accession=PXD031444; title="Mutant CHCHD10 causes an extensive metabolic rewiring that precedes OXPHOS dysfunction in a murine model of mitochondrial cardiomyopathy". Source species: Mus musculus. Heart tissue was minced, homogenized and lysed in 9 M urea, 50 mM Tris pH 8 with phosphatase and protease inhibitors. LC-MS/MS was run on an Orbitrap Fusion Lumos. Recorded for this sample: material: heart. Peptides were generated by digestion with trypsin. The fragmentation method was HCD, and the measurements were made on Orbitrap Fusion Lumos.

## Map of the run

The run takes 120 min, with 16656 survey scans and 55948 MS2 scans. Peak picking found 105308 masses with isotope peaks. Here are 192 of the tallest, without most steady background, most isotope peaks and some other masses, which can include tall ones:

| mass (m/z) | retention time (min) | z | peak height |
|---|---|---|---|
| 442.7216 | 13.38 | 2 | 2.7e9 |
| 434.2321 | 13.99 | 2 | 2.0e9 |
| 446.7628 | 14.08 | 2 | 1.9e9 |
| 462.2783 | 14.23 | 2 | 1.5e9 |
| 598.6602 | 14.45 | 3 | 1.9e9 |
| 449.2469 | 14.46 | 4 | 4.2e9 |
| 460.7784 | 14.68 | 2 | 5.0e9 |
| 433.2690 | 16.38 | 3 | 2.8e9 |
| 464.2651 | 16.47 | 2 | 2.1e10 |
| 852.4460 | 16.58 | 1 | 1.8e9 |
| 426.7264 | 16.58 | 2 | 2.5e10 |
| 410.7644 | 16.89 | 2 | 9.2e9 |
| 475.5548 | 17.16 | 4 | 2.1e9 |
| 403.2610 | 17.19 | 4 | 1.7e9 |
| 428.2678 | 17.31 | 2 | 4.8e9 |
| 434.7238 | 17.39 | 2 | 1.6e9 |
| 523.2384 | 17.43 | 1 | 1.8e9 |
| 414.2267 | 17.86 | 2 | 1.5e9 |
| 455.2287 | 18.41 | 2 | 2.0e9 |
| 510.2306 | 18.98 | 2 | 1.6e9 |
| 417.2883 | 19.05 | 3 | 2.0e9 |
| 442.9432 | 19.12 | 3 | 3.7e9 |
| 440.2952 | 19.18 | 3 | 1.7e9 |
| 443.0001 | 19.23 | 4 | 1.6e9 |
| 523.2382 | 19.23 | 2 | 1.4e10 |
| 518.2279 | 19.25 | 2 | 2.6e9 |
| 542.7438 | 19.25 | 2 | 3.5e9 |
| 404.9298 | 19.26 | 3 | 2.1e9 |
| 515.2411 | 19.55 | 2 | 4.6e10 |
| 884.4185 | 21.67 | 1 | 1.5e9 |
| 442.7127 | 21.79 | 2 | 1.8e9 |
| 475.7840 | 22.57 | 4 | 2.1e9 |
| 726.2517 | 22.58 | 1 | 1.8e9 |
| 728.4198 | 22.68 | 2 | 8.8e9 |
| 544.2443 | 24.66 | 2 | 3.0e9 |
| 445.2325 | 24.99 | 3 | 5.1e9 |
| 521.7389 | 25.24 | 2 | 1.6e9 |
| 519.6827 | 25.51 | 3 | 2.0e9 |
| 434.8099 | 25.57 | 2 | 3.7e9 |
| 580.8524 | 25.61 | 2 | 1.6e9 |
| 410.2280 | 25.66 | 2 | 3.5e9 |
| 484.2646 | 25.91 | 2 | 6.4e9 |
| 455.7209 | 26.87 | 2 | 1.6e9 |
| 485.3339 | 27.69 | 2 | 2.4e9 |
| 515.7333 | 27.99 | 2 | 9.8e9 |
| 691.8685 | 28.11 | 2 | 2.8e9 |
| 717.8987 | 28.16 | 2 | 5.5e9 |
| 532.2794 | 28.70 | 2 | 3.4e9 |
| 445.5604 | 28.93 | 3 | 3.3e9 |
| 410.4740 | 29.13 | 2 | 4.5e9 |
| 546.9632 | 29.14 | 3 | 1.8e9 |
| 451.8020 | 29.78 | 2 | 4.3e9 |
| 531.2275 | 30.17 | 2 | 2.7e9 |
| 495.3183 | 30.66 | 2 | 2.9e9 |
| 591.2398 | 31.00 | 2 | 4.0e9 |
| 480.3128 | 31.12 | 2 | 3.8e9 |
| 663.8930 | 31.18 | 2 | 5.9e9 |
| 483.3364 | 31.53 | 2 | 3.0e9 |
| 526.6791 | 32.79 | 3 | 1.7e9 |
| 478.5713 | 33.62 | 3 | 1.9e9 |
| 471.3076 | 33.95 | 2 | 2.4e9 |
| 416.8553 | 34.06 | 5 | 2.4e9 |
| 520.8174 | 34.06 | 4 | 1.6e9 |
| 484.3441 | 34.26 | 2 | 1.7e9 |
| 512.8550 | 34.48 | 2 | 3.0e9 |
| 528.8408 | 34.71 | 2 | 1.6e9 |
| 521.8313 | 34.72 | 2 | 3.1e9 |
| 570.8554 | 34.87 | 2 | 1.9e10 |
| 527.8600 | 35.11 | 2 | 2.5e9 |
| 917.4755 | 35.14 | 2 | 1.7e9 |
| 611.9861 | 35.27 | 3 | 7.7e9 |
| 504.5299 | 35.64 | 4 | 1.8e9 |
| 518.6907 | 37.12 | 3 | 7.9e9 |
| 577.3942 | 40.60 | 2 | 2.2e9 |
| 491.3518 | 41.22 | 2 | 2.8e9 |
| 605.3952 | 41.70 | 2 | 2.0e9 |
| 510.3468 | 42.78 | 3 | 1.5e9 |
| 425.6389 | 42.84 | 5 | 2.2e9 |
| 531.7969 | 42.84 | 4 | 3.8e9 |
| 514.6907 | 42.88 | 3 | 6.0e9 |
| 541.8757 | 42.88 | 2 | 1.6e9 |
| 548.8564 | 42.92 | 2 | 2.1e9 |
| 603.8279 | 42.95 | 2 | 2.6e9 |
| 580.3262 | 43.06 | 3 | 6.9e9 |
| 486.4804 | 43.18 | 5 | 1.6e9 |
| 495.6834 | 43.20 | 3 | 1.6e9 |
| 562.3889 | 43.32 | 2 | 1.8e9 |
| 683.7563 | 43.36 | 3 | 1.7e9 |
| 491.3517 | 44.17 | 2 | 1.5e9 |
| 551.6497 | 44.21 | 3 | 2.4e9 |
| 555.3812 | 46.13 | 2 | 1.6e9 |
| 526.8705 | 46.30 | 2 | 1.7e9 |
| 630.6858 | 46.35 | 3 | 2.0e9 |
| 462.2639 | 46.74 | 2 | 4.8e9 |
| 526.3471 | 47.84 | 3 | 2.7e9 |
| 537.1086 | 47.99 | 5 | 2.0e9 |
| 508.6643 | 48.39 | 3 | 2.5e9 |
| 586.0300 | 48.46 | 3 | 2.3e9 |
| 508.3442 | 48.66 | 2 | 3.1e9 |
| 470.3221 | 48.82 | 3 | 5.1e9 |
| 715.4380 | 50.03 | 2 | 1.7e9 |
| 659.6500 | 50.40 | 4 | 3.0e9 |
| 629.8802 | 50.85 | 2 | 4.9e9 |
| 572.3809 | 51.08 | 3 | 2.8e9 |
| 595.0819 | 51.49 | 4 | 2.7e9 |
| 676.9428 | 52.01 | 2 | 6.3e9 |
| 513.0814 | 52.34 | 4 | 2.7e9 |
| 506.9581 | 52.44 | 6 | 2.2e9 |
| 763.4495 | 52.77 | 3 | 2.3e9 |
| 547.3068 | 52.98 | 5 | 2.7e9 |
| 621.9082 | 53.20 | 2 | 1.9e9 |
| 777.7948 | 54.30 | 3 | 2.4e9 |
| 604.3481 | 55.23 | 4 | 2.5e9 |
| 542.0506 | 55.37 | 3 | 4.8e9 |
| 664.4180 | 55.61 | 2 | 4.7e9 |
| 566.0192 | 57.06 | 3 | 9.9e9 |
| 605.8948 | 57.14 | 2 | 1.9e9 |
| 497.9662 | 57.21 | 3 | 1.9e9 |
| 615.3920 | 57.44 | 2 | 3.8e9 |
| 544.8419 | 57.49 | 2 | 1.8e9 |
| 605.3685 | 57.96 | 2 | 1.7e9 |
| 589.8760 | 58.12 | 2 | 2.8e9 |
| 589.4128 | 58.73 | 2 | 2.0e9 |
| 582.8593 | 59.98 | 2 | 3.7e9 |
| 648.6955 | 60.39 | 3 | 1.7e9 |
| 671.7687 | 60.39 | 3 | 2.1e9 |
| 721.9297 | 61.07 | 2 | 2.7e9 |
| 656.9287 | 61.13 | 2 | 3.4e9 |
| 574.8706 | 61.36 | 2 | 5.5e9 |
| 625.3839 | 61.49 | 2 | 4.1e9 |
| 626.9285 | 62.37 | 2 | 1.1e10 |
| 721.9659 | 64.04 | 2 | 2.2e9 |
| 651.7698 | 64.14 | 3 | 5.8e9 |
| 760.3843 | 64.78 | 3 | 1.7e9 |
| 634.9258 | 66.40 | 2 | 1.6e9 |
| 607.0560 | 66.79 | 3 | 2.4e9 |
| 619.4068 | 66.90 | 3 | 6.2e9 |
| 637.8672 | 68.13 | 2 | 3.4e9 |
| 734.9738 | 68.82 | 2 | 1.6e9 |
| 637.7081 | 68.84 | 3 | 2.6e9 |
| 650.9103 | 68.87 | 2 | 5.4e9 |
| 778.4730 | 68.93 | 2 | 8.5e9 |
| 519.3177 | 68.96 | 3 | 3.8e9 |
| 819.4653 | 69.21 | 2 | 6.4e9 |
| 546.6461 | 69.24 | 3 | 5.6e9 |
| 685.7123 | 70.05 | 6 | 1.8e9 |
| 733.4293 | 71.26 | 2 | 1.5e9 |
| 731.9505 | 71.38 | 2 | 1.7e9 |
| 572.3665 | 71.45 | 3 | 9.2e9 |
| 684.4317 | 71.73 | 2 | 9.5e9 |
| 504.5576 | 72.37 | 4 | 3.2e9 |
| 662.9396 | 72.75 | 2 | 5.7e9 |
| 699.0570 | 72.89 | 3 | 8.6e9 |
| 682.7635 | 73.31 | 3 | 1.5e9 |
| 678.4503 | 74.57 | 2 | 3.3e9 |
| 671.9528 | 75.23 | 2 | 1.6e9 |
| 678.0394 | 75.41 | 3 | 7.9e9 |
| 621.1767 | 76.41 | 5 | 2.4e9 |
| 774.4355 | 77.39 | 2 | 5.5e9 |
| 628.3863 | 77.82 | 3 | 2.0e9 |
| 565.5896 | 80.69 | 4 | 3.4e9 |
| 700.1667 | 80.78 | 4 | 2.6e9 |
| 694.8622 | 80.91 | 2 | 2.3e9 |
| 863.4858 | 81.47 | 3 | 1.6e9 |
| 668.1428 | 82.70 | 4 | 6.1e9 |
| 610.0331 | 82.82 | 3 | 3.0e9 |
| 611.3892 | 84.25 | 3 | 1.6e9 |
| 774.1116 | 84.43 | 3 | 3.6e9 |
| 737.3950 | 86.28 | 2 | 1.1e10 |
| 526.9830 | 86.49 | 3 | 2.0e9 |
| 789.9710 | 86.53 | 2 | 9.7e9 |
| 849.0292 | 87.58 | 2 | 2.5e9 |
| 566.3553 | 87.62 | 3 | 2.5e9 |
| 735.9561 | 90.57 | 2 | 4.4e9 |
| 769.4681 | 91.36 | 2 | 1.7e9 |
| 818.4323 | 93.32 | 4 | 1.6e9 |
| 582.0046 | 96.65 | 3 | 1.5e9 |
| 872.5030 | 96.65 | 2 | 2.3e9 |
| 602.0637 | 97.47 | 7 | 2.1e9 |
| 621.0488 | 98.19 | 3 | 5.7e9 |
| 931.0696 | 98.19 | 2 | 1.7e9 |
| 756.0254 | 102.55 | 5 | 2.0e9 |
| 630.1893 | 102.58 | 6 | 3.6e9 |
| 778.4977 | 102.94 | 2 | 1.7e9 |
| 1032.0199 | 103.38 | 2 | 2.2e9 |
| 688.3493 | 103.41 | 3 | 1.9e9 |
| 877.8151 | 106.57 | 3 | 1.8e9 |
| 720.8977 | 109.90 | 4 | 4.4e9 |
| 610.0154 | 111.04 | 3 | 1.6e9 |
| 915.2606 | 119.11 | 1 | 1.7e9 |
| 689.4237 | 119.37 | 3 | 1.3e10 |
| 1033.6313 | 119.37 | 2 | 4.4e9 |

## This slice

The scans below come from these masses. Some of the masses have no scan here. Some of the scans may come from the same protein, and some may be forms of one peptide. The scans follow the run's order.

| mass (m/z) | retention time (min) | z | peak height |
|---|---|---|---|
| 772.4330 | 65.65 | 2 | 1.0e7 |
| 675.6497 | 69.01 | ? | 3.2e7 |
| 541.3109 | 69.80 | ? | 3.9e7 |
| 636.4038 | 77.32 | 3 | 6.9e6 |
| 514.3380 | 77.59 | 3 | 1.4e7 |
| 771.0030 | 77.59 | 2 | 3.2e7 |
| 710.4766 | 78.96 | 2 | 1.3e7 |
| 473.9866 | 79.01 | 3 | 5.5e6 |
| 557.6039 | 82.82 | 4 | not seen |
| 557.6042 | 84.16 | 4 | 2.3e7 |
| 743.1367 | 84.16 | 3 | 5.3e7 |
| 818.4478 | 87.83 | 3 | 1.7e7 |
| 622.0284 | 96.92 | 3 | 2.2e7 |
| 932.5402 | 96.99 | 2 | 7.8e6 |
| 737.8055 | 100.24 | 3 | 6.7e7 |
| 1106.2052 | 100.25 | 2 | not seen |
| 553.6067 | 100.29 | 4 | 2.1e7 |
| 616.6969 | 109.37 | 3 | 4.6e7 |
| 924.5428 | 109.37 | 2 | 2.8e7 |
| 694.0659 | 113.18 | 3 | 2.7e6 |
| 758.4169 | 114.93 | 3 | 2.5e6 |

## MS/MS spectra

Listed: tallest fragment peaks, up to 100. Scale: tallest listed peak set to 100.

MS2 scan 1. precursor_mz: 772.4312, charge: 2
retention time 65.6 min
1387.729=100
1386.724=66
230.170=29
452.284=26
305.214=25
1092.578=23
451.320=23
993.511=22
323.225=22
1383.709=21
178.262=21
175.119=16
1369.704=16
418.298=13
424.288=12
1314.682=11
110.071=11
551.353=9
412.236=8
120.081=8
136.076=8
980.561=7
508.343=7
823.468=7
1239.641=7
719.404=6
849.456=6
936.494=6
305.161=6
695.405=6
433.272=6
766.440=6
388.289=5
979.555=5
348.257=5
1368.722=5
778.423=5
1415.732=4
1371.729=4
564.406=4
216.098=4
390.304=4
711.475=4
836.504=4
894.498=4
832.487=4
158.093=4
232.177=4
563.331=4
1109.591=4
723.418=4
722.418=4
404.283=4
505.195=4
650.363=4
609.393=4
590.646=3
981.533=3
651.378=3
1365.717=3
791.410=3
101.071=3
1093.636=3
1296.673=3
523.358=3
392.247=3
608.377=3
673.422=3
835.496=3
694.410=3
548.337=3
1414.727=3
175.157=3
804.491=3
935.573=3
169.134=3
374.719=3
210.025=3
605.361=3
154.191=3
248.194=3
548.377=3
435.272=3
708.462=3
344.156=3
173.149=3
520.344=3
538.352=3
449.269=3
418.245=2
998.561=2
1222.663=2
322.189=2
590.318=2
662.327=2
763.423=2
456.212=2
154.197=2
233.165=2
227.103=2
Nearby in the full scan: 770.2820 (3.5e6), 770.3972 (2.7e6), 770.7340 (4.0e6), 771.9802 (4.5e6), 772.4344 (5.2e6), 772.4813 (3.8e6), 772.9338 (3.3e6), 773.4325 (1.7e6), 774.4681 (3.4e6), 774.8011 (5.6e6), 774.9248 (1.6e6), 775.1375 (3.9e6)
Leading candidate: [TMTpro]-FVGSAGASQLFR, 0.99
Protein: Mitochondrial pyruvate carrier 2 (Mpc2, Q9D023)
Matched peaks:
175.119,y1
322.189,y2
435.272,y3
563.331,y4
650.363,y5
778.423,y7
849.456,y8
936.494,y9
993.511,y10
1092.578,y11
452.284,b1
551.353,b2
608.377,b3
695.405,b4
766.440,b5
823.468,b6
894.498,b7
981.533,b8
1109.591,b9
1222.663,b10
158.093,y1-NH3
305.161,y2-NH3
418.245,y3-NH3
424.288,a1
523.358,a2
763.423,p-H2O 2+
216.098,internal GSA
344.156,internal GASQ
101.071,immonium Q
120.081,immonium F
305.214,cleaved tag

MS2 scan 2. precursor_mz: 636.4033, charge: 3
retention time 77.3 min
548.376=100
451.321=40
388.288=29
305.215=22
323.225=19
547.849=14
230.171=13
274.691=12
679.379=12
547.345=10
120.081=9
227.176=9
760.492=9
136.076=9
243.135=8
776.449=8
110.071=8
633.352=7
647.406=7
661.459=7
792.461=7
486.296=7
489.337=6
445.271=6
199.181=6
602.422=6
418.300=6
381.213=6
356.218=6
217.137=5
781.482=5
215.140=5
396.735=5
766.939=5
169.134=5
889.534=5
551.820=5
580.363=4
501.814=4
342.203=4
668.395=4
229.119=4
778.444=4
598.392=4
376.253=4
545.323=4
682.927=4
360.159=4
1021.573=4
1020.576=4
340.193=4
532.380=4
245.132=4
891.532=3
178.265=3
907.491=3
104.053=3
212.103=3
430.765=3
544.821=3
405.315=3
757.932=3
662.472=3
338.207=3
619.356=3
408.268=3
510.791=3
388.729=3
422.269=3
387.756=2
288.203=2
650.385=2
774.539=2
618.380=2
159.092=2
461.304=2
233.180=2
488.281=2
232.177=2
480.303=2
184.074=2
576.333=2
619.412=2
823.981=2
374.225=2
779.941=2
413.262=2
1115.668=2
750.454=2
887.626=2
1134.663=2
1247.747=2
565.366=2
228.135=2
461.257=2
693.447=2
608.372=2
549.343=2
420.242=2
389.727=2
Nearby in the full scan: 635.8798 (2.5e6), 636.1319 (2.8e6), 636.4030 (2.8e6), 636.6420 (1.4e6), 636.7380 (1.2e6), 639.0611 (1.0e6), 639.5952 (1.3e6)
Leading candidate: LMDK[TMTpro]VELLLPK[TMTpro], 0.99
Protein: Mitochondrial pyruvate carrier 2 (Mpc2, Q9D023)
Matched peaks:
451.321,y1
548.376,y2
274.691,y2 2+
661.459,y3
774.539,y4
887.626,y5
245.132,b2
360.159,b3
792.461,b4
396.735,b4 2+
891.532,b5
1020.576,b6
510.791,b6 2+
217.137,a2
338.207,internal ELL-H2O
342.203,internal VEL
356.218,internal ELL
647.406,internal DK[TMTpro]V
679.379,internal MDK[TMTpro]
776.449,internal DK[TMTpro]VE
778.444,internal MDK[TMTpro]V
104.053,immonium M
305.215,cleaved tag
1021.573,b6 13C

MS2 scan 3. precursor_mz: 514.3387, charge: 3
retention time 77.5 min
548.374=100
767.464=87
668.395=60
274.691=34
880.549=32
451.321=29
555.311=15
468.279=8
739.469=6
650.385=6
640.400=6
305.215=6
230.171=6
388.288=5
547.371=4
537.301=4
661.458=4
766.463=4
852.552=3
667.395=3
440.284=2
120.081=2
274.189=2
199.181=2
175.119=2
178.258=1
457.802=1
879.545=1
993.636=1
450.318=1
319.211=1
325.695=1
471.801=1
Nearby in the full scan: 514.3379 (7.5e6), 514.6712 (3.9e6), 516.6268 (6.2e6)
Leading candidate: [TMTpro]-YSLVIIPK[TMTpro], 0.99
Protein: Mitochondrial pyruvate carrier 2 (Mpc2, Q9D023)
Matched peaks:
451.321,y1
548.374,y2
274.691,y2 2+
661.458,y3
468.279,b1
555.311,b2
668.395,b3
767.464,b4
880.549,b5
993.636,b6
537.301,b2-H2O
650.385,b3-H2O
440.284,a1
640.400,a3
739.469,a4
852.552,a5
305.215,cleaved tag

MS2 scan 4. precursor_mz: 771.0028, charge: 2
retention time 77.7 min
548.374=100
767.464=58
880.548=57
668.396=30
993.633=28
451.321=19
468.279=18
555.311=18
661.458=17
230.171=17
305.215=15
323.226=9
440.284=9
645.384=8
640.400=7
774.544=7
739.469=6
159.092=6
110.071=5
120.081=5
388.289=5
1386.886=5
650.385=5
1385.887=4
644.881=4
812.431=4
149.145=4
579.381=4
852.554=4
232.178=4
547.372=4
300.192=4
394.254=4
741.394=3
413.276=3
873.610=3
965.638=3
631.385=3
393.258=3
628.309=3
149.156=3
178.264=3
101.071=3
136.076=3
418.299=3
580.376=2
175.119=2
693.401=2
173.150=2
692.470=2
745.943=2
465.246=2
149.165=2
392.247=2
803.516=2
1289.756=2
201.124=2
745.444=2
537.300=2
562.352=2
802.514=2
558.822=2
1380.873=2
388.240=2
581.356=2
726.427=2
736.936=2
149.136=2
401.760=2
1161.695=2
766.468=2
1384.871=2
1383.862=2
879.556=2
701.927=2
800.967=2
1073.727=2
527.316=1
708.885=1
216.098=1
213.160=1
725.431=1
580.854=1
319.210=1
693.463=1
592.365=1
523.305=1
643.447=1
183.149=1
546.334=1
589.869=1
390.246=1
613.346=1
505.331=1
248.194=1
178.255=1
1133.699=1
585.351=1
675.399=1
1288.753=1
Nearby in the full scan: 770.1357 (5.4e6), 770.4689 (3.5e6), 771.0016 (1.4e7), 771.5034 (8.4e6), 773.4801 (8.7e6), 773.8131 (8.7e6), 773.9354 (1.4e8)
Same neutral mass as scan 3, in a different charge state and at about the same time. The peaks in common include that scan's b2, b3, b4, b5, b6, y1, y2 and y3.
Leading candidate: [TMTpro]-YSLVIIPK[TMTpro], 0.99
Protein: Mitochondrial pyruvate carrier 2 (Mpc2, Q9D023)
Matched peaks:
451.321,y1
548.374,y2
661.458,y3
774.544,y4
873.610,y5
1073.727,y7
468.279,b1
555.311,b2
668.396,b3
767.464,b4
880.548,b5
993.633,b6
643.447,y3-H2O
537.300,b2-H2O
650.385,b3-H2O
440.284,a1
527.316,a2
640.400,a3
739.469,a4
852.554,a5
965.638,a6
201.124,internal SL
213.160,internal LV
300.192,internal SLV
413.276,internal SLVI
136.076,immonium Y
305.215,cleaved tag

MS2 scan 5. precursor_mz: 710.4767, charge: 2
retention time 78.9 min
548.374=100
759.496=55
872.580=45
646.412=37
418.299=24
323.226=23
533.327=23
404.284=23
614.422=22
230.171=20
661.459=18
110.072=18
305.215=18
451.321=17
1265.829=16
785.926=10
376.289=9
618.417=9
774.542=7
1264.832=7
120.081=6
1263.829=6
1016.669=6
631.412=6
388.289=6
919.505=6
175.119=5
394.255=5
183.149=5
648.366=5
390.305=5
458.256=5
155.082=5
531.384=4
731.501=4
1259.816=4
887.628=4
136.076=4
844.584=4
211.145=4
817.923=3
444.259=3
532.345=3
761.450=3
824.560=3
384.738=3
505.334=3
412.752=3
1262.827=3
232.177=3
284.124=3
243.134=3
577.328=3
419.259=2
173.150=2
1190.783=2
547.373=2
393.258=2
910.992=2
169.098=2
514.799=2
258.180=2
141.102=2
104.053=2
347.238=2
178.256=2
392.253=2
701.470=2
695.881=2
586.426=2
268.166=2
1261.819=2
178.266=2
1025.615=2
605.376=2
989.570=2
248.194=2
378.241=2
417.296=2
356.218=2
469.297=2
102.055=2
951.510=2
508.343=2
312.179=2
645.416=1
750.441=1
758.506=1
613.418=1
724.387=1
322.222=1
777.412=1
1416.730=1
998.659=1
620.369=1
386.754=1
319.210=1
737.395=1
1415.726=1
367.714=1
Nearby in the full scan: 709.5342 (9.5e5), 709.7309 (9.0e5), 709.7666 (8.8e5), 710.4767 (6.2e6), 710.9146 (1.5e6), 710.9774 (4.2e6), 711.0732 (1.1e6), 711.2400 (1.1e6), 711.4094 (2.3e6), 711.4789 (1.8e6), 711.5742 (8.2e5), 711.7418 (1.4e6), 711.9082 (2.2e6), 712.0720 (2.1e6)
Relative to scan 2, this peptide measures about 487.25 Da lighter. The peaks in common include scan 2's y1, y2, y3, y4 and y5. Shifted by that mass: that scan's b5 to 404.284 (b1 here), b6 to 533.327 (b2 here).
Leading candidate: [TMTpro]-VELLLPK[TMTpro], 0.98
Protein: Mitochondrial pyruvate carrier 2 (Mpc2, Q9D023) (or a close relative)
Matched peaks:
451.321,y1
548.374,y2
661.459,y3
774.542,y4
887.628,y5
1016.669,y6
404.284,b1
533.327,b2
646.412,b3
759.496,b4
872.580,b5
998.659,y6-H2O
376.289,a1
505.334,a2
618.417,a3
731.501,a4
844.584,a5
701.470,p-H2O 2+
183.149,internal LP-CO
211.145,internal LP
243.134,internal EL
356.218,internal ELL
102.055,immonium E
305.215,cleaved tag

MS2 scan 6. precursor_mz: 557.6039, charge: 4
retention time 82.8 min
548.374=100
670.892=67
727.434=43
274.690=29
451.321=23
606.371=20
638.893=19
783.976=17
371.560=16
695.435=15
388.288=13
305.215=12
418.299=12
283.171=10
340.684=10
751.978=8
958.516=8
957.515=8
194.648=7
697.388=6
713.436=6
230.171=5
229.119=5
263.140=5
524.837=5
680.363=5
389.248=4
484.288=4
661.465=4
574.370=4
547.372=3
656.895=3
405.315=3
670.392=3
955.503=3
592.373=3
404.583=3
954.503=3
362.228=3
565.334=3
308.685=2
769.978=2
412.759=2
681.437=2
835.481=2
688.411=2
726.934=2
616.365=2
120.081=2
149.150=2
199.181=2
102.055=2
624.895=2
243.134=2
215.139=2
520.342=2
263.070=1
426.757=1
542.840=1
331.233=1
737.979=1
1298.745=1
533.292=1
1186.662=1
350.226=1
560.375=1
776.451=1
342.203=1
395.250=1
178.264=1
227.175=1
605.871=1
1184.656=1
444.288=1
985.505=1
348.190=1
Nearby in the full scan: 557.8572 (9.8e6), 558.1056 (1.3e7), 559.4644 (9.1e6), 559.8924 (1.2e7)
Relative to scan 2, the neutral mass is about 320.20 Da heavier. The peaks in common include scan 2's y1, y2, y2 2+ and y3. Moved by the same mass, divided by the ion's charge: scan 2's b2 to 565.334, b3 to 680.363, b6 2+ to 670.892.
Leading candidate: [TMTpro]-LM[Oxidation]DK[TMTpro]VELLLPK[TMTpro], 0.99
Protein: Mitochondrial pyruvate carrier 2 (Mpc2, Q9D023)
Matched peaks:
451.321,y1
548.374,y2
274.690,y2 2+
661.465,y3
331.233,y3 2+
418.299,b1
565.334,b2
680.363,b3
606.371,b5 2+
670.892,b6 2+
727.434,b7 2+
783.976,b8 2+
616.365,b3-CH4SO
199.181,internal LL-CO
215.139,internal EL-CO
227.175,internal LL
229.119,internal VE
243.134,internal EL
263.070,internal M[Oxidation]D
342.203,internal VEL
776.451,internal DK[TMTpro]VE
102.055,immonium E
305.215,cleaved tag

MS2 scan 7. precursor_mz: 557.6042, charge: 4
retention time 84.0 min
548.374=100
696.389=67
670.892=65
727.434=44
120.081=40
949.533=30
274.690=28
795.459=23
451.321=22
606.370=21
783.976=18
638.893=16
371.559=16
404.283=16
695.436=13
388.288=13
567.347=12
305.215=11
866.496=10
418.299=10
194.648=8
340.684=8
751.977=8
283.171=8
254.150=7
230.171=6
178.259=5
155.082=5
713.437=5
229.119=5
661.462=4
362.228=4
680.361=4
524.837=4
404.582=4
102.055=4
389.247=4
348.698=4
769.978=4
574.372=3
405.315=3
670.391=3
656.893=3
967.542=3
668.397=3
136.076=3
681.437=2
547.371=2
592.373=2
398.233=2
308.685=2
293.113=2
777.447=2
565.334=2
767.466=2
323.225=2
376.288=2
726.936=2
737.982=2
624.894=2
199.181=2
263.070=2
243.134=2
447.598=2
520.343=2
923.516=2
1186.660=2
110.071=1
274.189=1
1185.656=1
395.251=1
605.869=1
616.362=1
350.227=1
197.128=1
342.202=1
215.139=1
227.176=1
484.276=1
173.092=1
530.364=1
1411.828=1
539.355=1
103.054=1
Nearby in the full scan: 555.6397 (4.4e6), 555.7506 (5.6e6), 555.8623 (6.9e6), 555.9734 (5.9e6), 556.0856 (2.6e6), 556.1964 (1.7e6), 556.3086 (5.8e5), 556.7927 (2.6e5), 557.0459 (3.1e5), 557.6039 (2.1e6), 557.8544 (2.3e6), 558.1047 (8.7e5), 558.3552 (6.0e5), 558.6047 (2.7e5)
The same precursor as scan 6. The peaks in common include scan 6's b5 2+, b6 2+, b7 2+, b8 2+, y1, y2, y2 2+ and y3.
Leading candidate: [TMTpro]-LM[Oxidation]DK[TMTpro]VELLLPK[TMTpro], 0.99
Protein: Mitochondrial pyruvate carrier 2 (Mpc2, Q9D023)
Matched peaks:
451.321,y1
548.374,y2
274.690,y2 2+
661.462,y3
418.299,b1
565.334,b2
680.361,b3
606.370,b5 2+
670.892,b6 2+
727.434,b7 2+
783.976,b8 2+
530.364,y2-H2O
616.362,b3-CH4SO
199.181,internal LL-CO
215.139,internal EL-CO
227.176,internal LL
229.119,internal VE
243.134,internal EL
263.070,internal M[Oxidation]D
342.202,internal VEL
102.055,immonium E
305.215,cleaved tag

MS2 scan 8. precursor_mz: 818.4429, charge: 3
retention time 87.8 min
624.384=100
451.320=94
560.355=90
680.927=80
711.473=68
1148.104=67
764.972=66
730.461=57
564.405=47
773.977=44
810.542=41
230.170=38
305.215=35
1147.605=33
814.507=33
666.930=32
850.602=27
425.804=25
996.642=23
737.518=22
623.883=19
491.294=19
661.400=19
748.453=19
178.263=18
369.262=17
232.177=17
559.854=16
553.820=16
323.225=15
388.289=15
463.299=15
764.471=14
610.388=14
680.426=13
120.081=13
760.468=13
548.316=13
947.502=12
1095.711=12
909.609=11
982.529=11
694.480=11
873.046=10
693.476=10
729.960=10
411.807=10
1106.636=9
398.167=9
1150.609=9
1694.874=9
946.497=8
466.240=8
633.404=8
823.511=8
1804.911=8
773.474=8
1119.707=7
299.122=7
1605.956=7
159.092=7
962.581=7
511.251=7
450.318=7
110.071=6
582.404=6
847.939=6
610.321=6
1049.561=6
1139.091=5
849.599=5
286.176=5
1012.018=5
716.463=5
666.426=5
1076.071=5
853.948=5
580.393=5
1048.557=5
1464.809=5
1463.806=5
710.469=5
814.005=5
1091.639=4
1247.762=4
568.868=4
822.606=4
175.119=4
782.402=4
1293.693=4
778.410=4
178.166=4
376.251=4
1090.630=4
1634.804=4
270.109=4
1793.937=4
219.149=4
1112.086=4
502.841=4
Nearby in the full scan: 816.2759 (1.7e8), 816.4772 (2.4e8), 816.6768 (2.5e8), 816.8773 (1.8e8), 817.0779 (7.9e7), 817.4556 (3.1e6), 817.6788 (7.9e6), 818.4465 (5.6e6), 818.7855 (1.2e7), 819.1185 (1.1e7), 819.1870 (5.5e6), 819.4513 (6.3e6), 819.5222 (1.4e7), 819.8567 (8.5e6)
Leading candidate: [TMTpro]-WGLVC[Carbamidomethyl]AGLADMARPAEK[TMTpro], 0.65
Protein: Mitochondrial pyruvate carrier 2 (Mpc2, Q9D023), if the peptide is right
Matched peaks:
451.320,y1
748.453,y4
1106.636,y7
553.820,y7 2+
491.294,b1
548.316,b2
661.400,b3
760.468,b4
1048.557,b7
463.299,a1
633.404,a3
159.092,immonium W
305.215,cleaved tag
1049.561,b7 13C
Probable second peptide in the scan: [TMTpro]-K[TMTpro]IPGDQIVSVVFIK[TMTpro], charge 3, m/z 819.19; its peaks: y2 564.405, y3 711.473, y4 810.542, b2 850.602, y5 909.609, y6 996.642, y7 1095.711, b5 1119.707, b6 1247.762, y12 1605.956

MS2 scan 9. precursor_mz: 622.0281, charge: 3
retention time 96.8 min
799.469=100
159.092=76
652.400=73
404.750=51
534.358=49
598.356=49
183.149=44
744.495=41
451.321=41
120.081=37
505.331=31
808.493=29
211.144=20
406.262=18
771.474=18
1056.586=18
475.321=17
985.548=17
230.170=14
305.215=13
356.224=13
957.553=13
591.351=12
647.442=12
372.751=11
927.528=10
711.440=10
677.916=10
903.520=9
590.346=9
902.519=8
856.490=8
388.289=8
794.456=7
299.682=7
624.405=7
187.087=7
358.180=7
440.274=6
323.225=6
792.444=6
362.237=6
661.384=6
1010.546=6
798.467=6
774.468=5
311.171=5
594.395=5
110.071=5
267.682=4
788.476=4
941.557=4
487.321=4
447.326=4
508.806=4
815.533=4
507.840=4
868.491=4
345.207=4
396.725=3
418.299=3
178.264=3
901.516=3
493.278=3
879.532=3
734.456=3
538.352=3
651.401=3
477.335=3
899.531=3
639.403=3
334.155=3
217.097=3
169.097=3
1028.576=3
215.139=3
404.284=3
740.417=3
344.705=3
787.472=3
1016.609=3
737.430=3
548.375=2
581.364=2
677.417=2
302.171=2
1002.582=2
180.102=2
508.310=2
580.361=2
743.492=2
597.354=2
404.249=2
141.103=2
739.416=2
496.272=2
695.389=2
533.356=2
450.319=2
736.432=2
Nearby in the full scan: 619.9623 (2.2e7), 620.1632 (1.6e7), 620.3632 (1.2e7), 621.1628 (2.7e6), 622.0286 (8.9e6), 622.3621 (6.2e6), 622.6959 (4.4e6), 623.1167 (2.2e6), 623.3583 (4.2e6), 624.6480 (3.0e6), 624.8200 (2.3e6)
Leading candidate: [TMTpro]-TVFFWAPIM[Oxidation]K[TMTpro], 0.99
Protein: Mitochondrial pyruvate carrier 2 (Mpc2, Q9D023)
Matched peaks:
451.321,y1
598.356,y2
299.682,y2 2+
711.440,y3
356.224,y3 2+
808.493,y4
404.750,y4 2+
879.532,y5
406.262,b1
505.331,b2
652.400,b3
799.469,b4
985.548,b5
1056.586,b6
534.358,y2-CH4SO
267.682,y2-CH4SO 2+
647.442,y3-CH4SO
744.495,y4-CH4SO
372.751,y4-CH4SO 2+
815.533,y5-CH4SO
487.321,b2-H2O
477.335,a2
624.405,a3
771.474,a4
957.553,a5
141.103,internal AP-CO
169.097,internal AP
183.149,internal PI-CO
211.144,internal PI
334.155,internal FW
358.180,internal PIM[Oxidation]
120.081,immonium F
159.092,immonium W
305.215,cleaved tag

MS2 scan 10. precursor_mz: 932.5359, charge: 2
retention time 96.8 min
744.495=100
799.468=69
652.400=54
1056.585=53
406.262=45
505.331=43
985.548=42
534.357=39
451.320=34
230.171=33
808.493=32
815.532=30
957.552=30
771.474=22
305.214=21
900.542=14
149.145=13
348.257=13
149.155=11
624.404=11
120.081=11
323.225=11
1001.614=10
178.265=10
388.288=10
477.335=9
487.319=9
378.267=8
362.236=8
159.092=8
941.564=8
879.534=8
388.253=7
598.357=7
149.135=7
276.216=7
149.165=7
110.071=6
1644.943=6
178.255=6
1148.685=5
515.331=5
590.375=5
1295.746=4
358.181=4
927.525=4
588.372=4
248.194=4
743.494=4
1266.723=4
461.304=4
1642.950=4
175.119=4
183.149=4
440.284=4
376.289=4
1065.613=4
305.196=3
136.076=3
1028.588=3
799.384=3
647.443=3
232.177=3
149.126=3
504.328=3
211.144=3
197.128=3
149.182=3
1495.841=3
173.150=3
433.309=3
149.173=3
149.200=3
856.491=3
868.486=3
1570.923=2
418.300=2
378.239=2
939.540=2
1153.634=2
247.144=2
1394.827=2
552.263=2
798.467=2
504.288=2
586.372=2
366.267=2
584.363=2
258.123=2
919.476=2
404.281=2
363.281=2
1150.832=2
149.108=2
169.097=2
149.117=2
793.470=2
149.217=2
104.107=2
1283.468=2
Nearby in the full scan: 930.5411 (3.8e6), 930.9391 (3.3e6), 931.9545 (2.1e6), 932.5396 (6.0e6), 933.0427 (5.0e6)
Same neutral mass as scan 9, in a different charge state and at about the same time. The peaks in common include scan 9's b3, b4, b5, b6, y1, y2, y4 and y5.
Leading candidate: [TMTpro]-TVFFWAPIM[Oxidation]K[TMTpro], 0.99
Protein: Mitochondrial pyruvate carrier 2 (Mpc2, Q9D023)
Matched peaks:
451.320,y1
598.357,y2
808.493,y4
879.534,y5
1065.613,y6
406.262,b1
505.331,b2
652.400,b3
799.468,b4
985.548,b5
1056.585,b6
1153.634,b7
1266.723,b8
433.309,y1-H2O
534.357,y2-CH4SO
647.443,y3-CH4SO
744.495,y4-CH4SO
815.532,y5-CH4SO
1001.614,y6-CH4SO
1148.685,y7-CH4SO
1295.746,y8-CH4SO
487.319,b2-H2O
378.267,a1
477.335,a2
624.404,a3
771.474,a4
957.552,a5
1028.588,a6
900.542,p-CH4SO 2+
169.097,internal AP
183.149,internal PI-CO
211.144,internal PI
247.144,internal VF
258.123,internal WA
358.181,internal PIM[Oxidation]
552.263,internal FFWA
120.081,immonium F
159.092,immonium W
305.214,cleaved tag

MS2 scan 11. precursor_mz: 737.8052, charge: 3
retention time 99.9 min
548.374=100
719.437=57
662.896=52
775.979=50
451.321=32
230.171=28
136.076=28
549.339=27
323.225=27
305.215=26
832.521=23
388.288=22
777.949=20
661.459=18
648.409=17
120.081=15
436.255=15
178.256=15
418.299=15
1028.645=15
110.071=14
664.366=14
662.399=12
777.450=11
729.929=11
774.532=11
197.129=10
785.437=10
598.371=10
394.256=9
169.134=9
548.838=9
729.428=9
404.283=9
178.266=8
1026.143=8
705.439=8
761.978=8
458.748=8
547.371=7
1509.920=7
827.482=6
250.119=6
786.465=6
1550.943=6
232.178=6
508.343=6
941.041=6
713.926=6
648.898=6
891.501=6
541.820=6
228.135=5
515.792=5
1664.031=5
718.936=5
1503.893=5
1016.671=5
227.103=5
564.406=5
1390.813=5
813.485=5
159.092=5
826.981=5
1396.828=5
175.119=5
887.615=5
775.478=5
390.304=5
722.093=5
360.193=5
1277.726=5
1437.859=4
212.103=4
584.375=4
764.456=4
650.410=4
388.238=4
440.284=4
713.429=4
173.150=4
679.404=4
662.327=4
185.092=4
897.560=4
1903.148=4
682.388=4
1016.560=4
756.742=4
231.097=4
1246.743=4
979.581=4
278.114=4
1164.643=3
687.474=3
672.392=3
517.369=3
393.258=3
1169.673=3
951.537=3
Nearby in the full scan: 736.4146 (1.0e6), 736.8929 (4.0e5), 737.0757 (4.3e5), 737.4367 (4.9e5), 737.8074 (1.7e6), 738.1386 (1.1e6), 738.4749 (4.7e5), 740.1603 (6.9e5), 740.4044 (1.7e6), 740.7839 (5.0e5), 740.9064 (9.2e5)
Against scan 2, the neutral mass is about 304.21 Da heavier. The peaks in common include scan 2's y1, y2, y3, y4 and y5. Shifted by that mass, divided by the ion's charge: that scan's b2 to 549.339, b3 to 664.366, b4 2+ to 548.838, b6 2+ to 662.896.
Leading candidate: [TMTpro]-LMDK[TMTpro]VELLLPK[TMTpro], 0.99
Protein: Mitochondrial pyruvate carrier 2 (Mpc2, Q9D023)
Matched peaks:
451.321,y1
548.374,y2
661.459,y3
774.532,y4
887.615,y5
1016.671,y6
897.560,y10 2+
418.299,b1
549.339,b2
664.366,b3
548.838,b4 2+
598.371,b5 2+
662.896,b6 2+
1437.859,b7
719.437,b7 2+
1550.943,b8
775.979,b8 2+
1664.031,b9
832.521,b9 2+
390.304,a1
305.215,cleaved tag

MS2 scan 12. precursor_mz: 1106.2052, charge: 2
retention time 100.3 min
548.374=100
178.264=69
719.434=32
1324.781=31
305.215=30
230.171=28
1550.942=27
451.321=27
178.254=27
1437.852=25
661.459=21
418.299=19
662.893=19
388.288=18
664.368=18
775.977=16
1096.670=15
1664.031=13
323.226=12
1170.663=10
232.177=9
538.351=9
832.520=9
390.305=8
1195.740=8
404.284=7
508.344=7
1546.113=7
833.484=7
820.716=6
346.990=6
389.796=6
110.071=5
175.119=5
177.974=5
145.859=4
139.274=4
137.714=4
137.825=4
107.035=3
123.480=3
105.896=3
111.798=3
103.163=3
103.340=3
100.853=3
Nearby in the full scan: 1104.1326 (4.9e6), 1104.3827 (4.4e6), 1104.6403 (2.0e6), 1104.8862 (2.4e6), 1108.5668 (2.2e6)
The same neutral mass as scan 11, in a different charge state and at about the same time. The peaks in common include that scan's b7 2+, b8, b8 2+, b9, b9 2+, y1, y2 and y3.
Leading candidate: [TMTpro]-LMDK[TMTpro]VELLLPK[TMTpro], 0.99
Protein: Mitochondrial pyruvate carrier 2 (Mpc2, Q9D023)
Matched peaks:
451.321,y1
548.374,y2
661.459,y3
418.299,b1
664.368,b3
1096.670,b4
1195.740,b5
1324.781,b6
662.893,b6 2+
1437.852,b7
719.434,b7 2+
1550.942,b8
775.977,b8 2+
1664.031,b9
832.520,b9 2+
390.305,a1
305.215,cleaved tag

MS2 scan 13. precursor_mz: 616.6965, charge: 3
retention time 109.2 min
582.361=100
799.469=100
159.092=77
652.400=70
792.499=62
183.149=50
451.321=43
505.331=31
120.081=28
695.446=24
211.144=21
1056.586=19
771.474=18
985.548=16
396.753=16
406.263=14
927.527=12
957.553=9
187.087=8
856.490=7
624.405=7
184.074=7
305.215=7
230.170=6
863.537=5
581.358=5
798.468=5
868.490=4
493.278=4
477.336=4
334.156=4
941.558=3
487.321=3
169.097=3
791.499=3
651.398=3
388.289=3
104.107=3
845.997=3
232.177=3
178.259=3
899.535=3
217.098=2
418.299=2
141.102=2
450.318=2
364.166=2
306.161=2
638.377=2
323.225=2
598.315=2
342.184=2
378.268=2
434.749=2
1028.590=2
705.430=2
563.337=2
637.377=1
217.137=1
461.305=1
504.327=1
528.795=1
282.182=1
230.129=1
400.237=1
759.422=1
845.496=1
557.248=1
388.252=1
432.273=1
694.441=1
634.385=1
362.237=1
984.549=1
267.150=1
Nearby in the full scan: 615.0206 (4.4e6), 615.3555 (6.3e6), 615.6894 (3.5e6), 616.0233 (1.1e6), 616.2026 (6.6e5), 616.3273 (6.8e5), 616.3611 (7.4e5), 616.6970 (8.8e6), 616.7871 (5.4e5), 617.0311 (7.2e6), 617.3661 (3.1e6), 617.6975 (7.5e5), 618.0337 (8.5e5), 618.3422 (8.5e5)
Against scan 10, this peptide measures about 15.99 Da lighter. The peaks in common include that scan's b1, b2, b3, b4, b5, b6 and y1. Shifted by that mass: scan 10's y2 to 582.361, y4 to 792.499, y5 to 863.537.
Leading candidate: [TMTpro]-TVFFWAPIMK[TMTpro], 0.99
Protein: Mitochondrial pyruvate carrier 2 (Mpc2, Q9D023)
Matched peaks:
451.321,y1
582.361,y2
695.446,y3
792.499,y4
396.753,y4 2+
863.537,y5
432.273,y5 2+
406.263,b1
505.331,b2
652.400,b3
799.469,b4
985.548,b5
1056.586,b6
487.321,b2-H2O
634.385,b3-H2O
378.268,a1
477.336,a2
624.405,a3
771.474,a4
957.553,a5
1028.590,a6
141.102,internal AP-CO
169.097,internal AP
183.149,internal PI-CO
211.144,internal PI
282.182,internal API
306.161,internal FW-CO
334.156,internal FW
342.184,internal PIM
120.081,immonium F
159.092,immonium W
305.215,cleaved tag

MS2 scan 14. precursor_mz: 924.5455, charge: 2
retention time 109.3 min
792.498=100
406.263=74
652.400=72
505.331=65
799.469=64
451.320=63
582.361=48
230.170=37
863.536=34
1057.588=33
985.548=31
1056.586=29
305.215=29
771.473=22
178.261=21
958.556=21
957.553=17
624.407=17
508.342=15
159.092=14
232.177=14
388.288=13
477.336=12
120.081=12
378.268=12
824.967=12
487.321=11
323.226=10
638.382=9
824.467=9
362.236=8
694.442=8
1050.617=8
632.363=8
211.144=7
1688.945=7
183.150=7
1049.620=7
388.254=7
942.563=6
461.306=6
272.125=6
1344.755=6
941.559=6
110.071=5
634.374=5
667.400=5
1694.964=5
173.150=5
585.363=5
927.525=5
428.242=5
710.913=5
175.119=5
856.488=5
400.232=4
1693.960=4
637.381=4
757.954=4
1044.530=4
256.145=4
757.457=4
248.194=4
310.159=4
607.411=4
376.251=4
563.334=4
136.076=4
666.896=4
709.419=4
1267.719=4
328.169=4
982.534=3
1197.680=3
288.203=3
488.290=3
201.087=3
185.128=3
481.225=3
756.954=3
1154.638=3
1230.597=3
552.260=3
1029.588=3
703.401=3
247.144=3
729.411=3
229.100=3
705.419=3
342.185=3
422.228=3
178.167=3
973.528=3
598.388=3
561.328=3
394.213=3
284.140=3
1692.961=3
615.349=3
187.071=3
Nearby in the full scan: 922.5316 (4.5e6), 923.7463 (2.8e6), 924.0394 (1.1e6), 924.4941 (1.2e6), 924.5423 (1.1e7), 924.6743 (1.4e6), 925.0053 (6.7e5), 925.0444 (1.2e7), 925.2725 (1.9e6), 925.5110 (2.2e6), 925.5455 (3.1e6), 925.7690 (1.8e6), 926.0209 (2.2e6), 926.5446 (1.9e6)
Same neutral mass as scan 13, in a different charge state and at about the same time. The peaks in common include scan 13's b3, b4, b5, b6, y1, y2, y4 and y5.
Leading candidate: [TMTpro]-TVFFWAPIMK[TMTpro], 0.99
Protein: Mitochondrial pyruvate carrier 2 (Mpc2, Q9D023)
Matched peaks:
451.320,y1
582.361,y2
792.498,y4
863.536,y5
1049.620,y6
406.263,b1
505.331,b2
652.400,b3
799.469,b4
985.548,b5
1056.586,b6
487.321,b2-H2O
378.268,a1
477.336,a2
624.407,a3
771.473,a4
957.553,a5
183.150,internal PI-CO
211.144,internal PI
247.144,internal VF
342.185,internal PIM
394.213,internal VFF
481.225,internal FFW
552.260,internal FFWA
120.081,immonium F
159.092,immonium W
305.215,cleaved tag
958.556,a5 13C
1050.617,y6 13C
1057.588,b6 13C

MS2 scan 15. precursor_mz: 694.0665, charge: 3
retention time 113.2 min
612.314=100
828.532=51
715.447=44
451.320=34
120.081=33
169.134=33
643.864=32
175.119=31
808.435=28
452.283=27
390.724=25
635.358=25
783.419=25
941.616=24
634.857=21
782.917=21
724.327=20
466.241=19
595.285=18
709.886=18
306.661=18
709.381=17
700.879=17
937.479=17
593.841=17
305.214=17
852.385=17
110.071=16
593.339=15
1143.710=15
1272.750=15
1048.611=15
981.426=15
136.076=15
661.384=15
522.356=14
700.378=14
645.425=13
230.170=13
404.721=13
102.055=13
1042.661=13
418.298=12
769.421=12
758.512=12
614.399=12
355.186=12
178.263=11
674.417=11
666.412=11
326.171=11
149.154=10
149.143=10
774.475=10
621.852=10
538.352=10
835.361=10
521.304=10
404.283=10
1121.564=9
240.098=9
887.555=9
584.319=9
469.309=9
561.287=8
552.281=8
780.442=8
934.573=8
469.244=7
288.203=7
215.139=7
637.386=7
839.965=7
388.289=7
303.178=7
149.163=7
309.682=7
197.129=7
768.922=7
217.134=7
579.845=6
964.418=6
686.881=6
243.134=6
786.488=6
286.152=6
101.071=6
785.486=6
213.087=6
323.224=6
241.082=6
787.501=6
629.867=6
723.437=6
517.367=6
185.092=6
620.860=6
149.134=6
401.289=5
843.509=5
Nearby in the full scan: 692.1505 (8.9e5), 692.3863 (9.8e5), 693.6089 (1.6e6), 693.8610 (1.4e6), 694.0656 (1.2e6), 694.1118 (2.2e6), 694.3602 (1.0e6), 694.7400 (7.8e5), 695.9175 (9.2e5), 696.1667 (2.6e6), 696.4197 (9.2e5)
Leading candidate: [TMTpro]-FC[Carbamidomethyl]PVETTLLTNVLLR, 0.99
Protein: Lipoyl amidotransferase LIPT1, mitochondrial (Lipt1, Q8VCM4)
Matched peaks:
175.119,y1
288.203,y2
401.289,y3
614.399,y5
715.447,y6
828.532,y7
941.616,y8
1042.661,y9
1143.710,y10
1272.750,y11
452.283,b1
612.314,b2
808.435,b4
937.479,b5
1121.564,b7-H2O
584.319,a2
780.442,a4
326.171,internal PVE
102.055,immonium E
120.081,immonium F
305.214,cleaved tag

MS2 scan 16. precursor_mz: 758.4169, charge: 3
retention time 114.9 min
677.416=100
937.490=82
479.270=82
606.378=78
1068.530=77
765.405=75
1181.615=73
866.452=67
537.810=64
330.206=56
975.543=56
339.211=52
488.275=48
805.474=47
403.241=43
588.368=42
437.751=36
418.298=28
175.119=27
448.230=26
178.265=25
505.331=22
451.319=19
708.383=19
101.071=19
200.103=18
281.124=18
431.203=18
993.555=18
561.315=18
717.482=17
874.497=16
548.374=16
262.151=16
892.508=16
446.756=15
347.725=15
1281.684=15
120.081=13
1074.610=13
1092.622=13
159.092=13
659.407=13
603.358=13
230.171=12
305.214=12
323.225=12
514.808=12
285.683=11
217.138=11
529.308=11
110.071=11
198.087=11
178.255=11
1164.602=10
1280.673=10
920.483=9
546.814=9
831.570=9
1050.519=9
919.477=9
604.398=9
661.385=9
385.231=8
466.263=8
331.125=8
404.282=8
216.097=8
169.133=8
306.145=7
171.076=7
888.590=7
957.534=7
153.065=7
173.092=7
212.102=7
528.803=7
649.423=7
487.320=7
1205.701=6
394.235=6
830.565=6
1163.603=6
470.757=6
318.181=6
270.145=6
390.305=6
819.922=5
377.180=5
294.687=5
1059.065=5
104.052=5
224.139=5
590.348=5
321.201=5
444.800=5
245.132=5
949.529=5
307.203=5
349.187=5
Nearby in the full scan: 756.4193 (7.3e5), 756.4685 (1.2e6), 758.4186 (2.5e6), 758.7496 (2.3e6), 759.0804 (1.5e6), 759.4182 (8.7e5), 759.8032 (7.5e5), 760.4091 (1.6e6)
Leading candidate: [TMTpro]-LSTAQSTVLMATGFIWSR, 0.99
Protein: Mitochondrial pyruvate carrier 2 (Mpc2, Q9D023)
Matched peaks:
175.119,y1
262.151,y2
448.230,y3
561.315,y4
708.383,y5
765.405,y6
866.452,y7
937.490,y8
1068.530,y9
1181.615,y10
1280.673,y11
418.298,b1
505.331,b2
606.378,b3
677.416,b4
805.474,b5
892.508,b6
993.555,b7
1092.622,b8
1205.701,b9
431.203,y3-NH3
919.477,y8-H2O
1050.519,y9-H2O
1163.603,y10-H2O
487.320,b2-H2O
588.368,b3-H2O
659.407,b4-H2O
874.497,b6-H2O
975.543,b7-H2O
1074.610,b8-H2O
390.305,a1
649.423,a4
173.092,internal TA
198.087,internal QS-H2O
200.103,internal AQ
216.097,internal QS
217.138,internal LM-CO
245.132,internal LM
306.145,internal TGF
318.181,internal GFI
377.180,internal ATGF
101.071,immonium Q
104.052,immonium M
120.081,immonium F
159.092,immonium W
305.214,cleaved tag
920.483,y8-H2O 13C
1281.684,y11 13C

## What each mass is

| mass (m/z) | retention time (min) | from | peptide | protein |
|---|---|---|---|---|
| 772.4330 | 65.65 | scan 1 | [TMTpro]-FVGSAGASQLFR | Mpc2 |
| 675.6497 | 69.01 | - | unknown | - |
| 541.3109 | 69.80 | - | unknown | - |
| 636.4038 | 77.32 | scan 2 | LMDK[TMTpro]VELLLPK[TMTpro] | Mpc2 |
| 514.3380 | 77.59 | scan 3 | [TMTpro]-YSLVIIPK[TMTpro] | Mpc2 |
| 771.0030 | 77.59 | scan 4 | [TMTpro]-YSLVIIPK[TMTpro] | Mpc2 |
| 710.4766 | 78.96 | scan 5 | [TMTpro]-VELLLPK[TMTpro] | Mpc2 (or a close relative) |
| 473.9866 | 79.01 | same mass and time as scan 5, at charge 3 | [TMTpro]-VELLLPK[TMTpro] | Mpc2 (or a close relative) |
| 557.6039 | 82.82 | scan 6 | [TMTpro]-LM[Oxidation]DK[TMTpro]VELLLPK[TMTpro] | Mpc2 |
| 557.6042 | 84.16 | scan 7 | [TMTpro]-LM[Oxidation]DK[TMTpro]VELLLPK[TMTpro] | Mpc2 |
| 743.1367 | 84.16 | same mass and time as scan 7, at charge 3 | [TMTpro]-LM[Oxidation]DK[TMTpro]VELLLPK[TMTpro] | Mpc2 |
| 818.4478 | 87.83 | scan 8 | [TMTpro]-WGLVC[Carbamidomethyl]AGLADMARPAEK[TMTpro] (uncertain) | Mpc2, if the peptide is right |
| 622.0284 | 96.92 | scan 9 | [TMTpro]-TVFFWAPIM[Oxidation]K[TMTpro] | Mpc2 |
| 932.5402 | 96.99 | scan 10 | [TMTpro]-TVFFWAPIM[Oxidation]K[TMTpro] | Mpc2 |
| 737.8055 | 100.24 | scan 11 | [TMTpro]-LMDK[TMTpro]VELLLPK[TMTpro] | Mpc2 |
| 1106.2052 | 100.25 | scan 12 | [TMTpro]-LMDK[TMTpro]VELLLPK[TMTpro] | Mpc2 |
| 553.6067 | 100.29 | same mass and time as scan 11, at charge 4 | [TMTpro]-LMDK[TMTpro]VELLLPK[TMTpro] | Mpc2 |
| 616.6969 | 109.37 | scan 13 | [TMTpro]-TVFFWAPIMK[TMTpro] | Mpc2 |
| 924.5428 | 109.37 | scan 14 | [TMTpro]-TVFFWAPIMK[TMTpro] | Mpc2 |
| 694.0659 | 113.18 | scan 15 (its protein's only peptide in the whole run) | [TMTpro]-FC[Carbamidomethyl]PVETTLLTNVLLR | Lipt1 (rests on one peptide) |
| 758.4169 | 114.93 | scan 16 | [TMTpro]-LSTAQSTVLMATGFIWSR | Mpc2 |

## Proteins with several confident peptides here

- Scans 1, 2, 3, 4, 5, 6, 7, 9, 10, 11, 12, 13, 14 and 16: 6 peptides of Mitochondrial pyruvate carrier 2 (Mpc2, Q9D023). These scans cover residues 16-26, 40-49, 67-92 and 102-113 of its 127 residues. 1 of the peptides could also come from a close relative. Scan 8 may belong here too.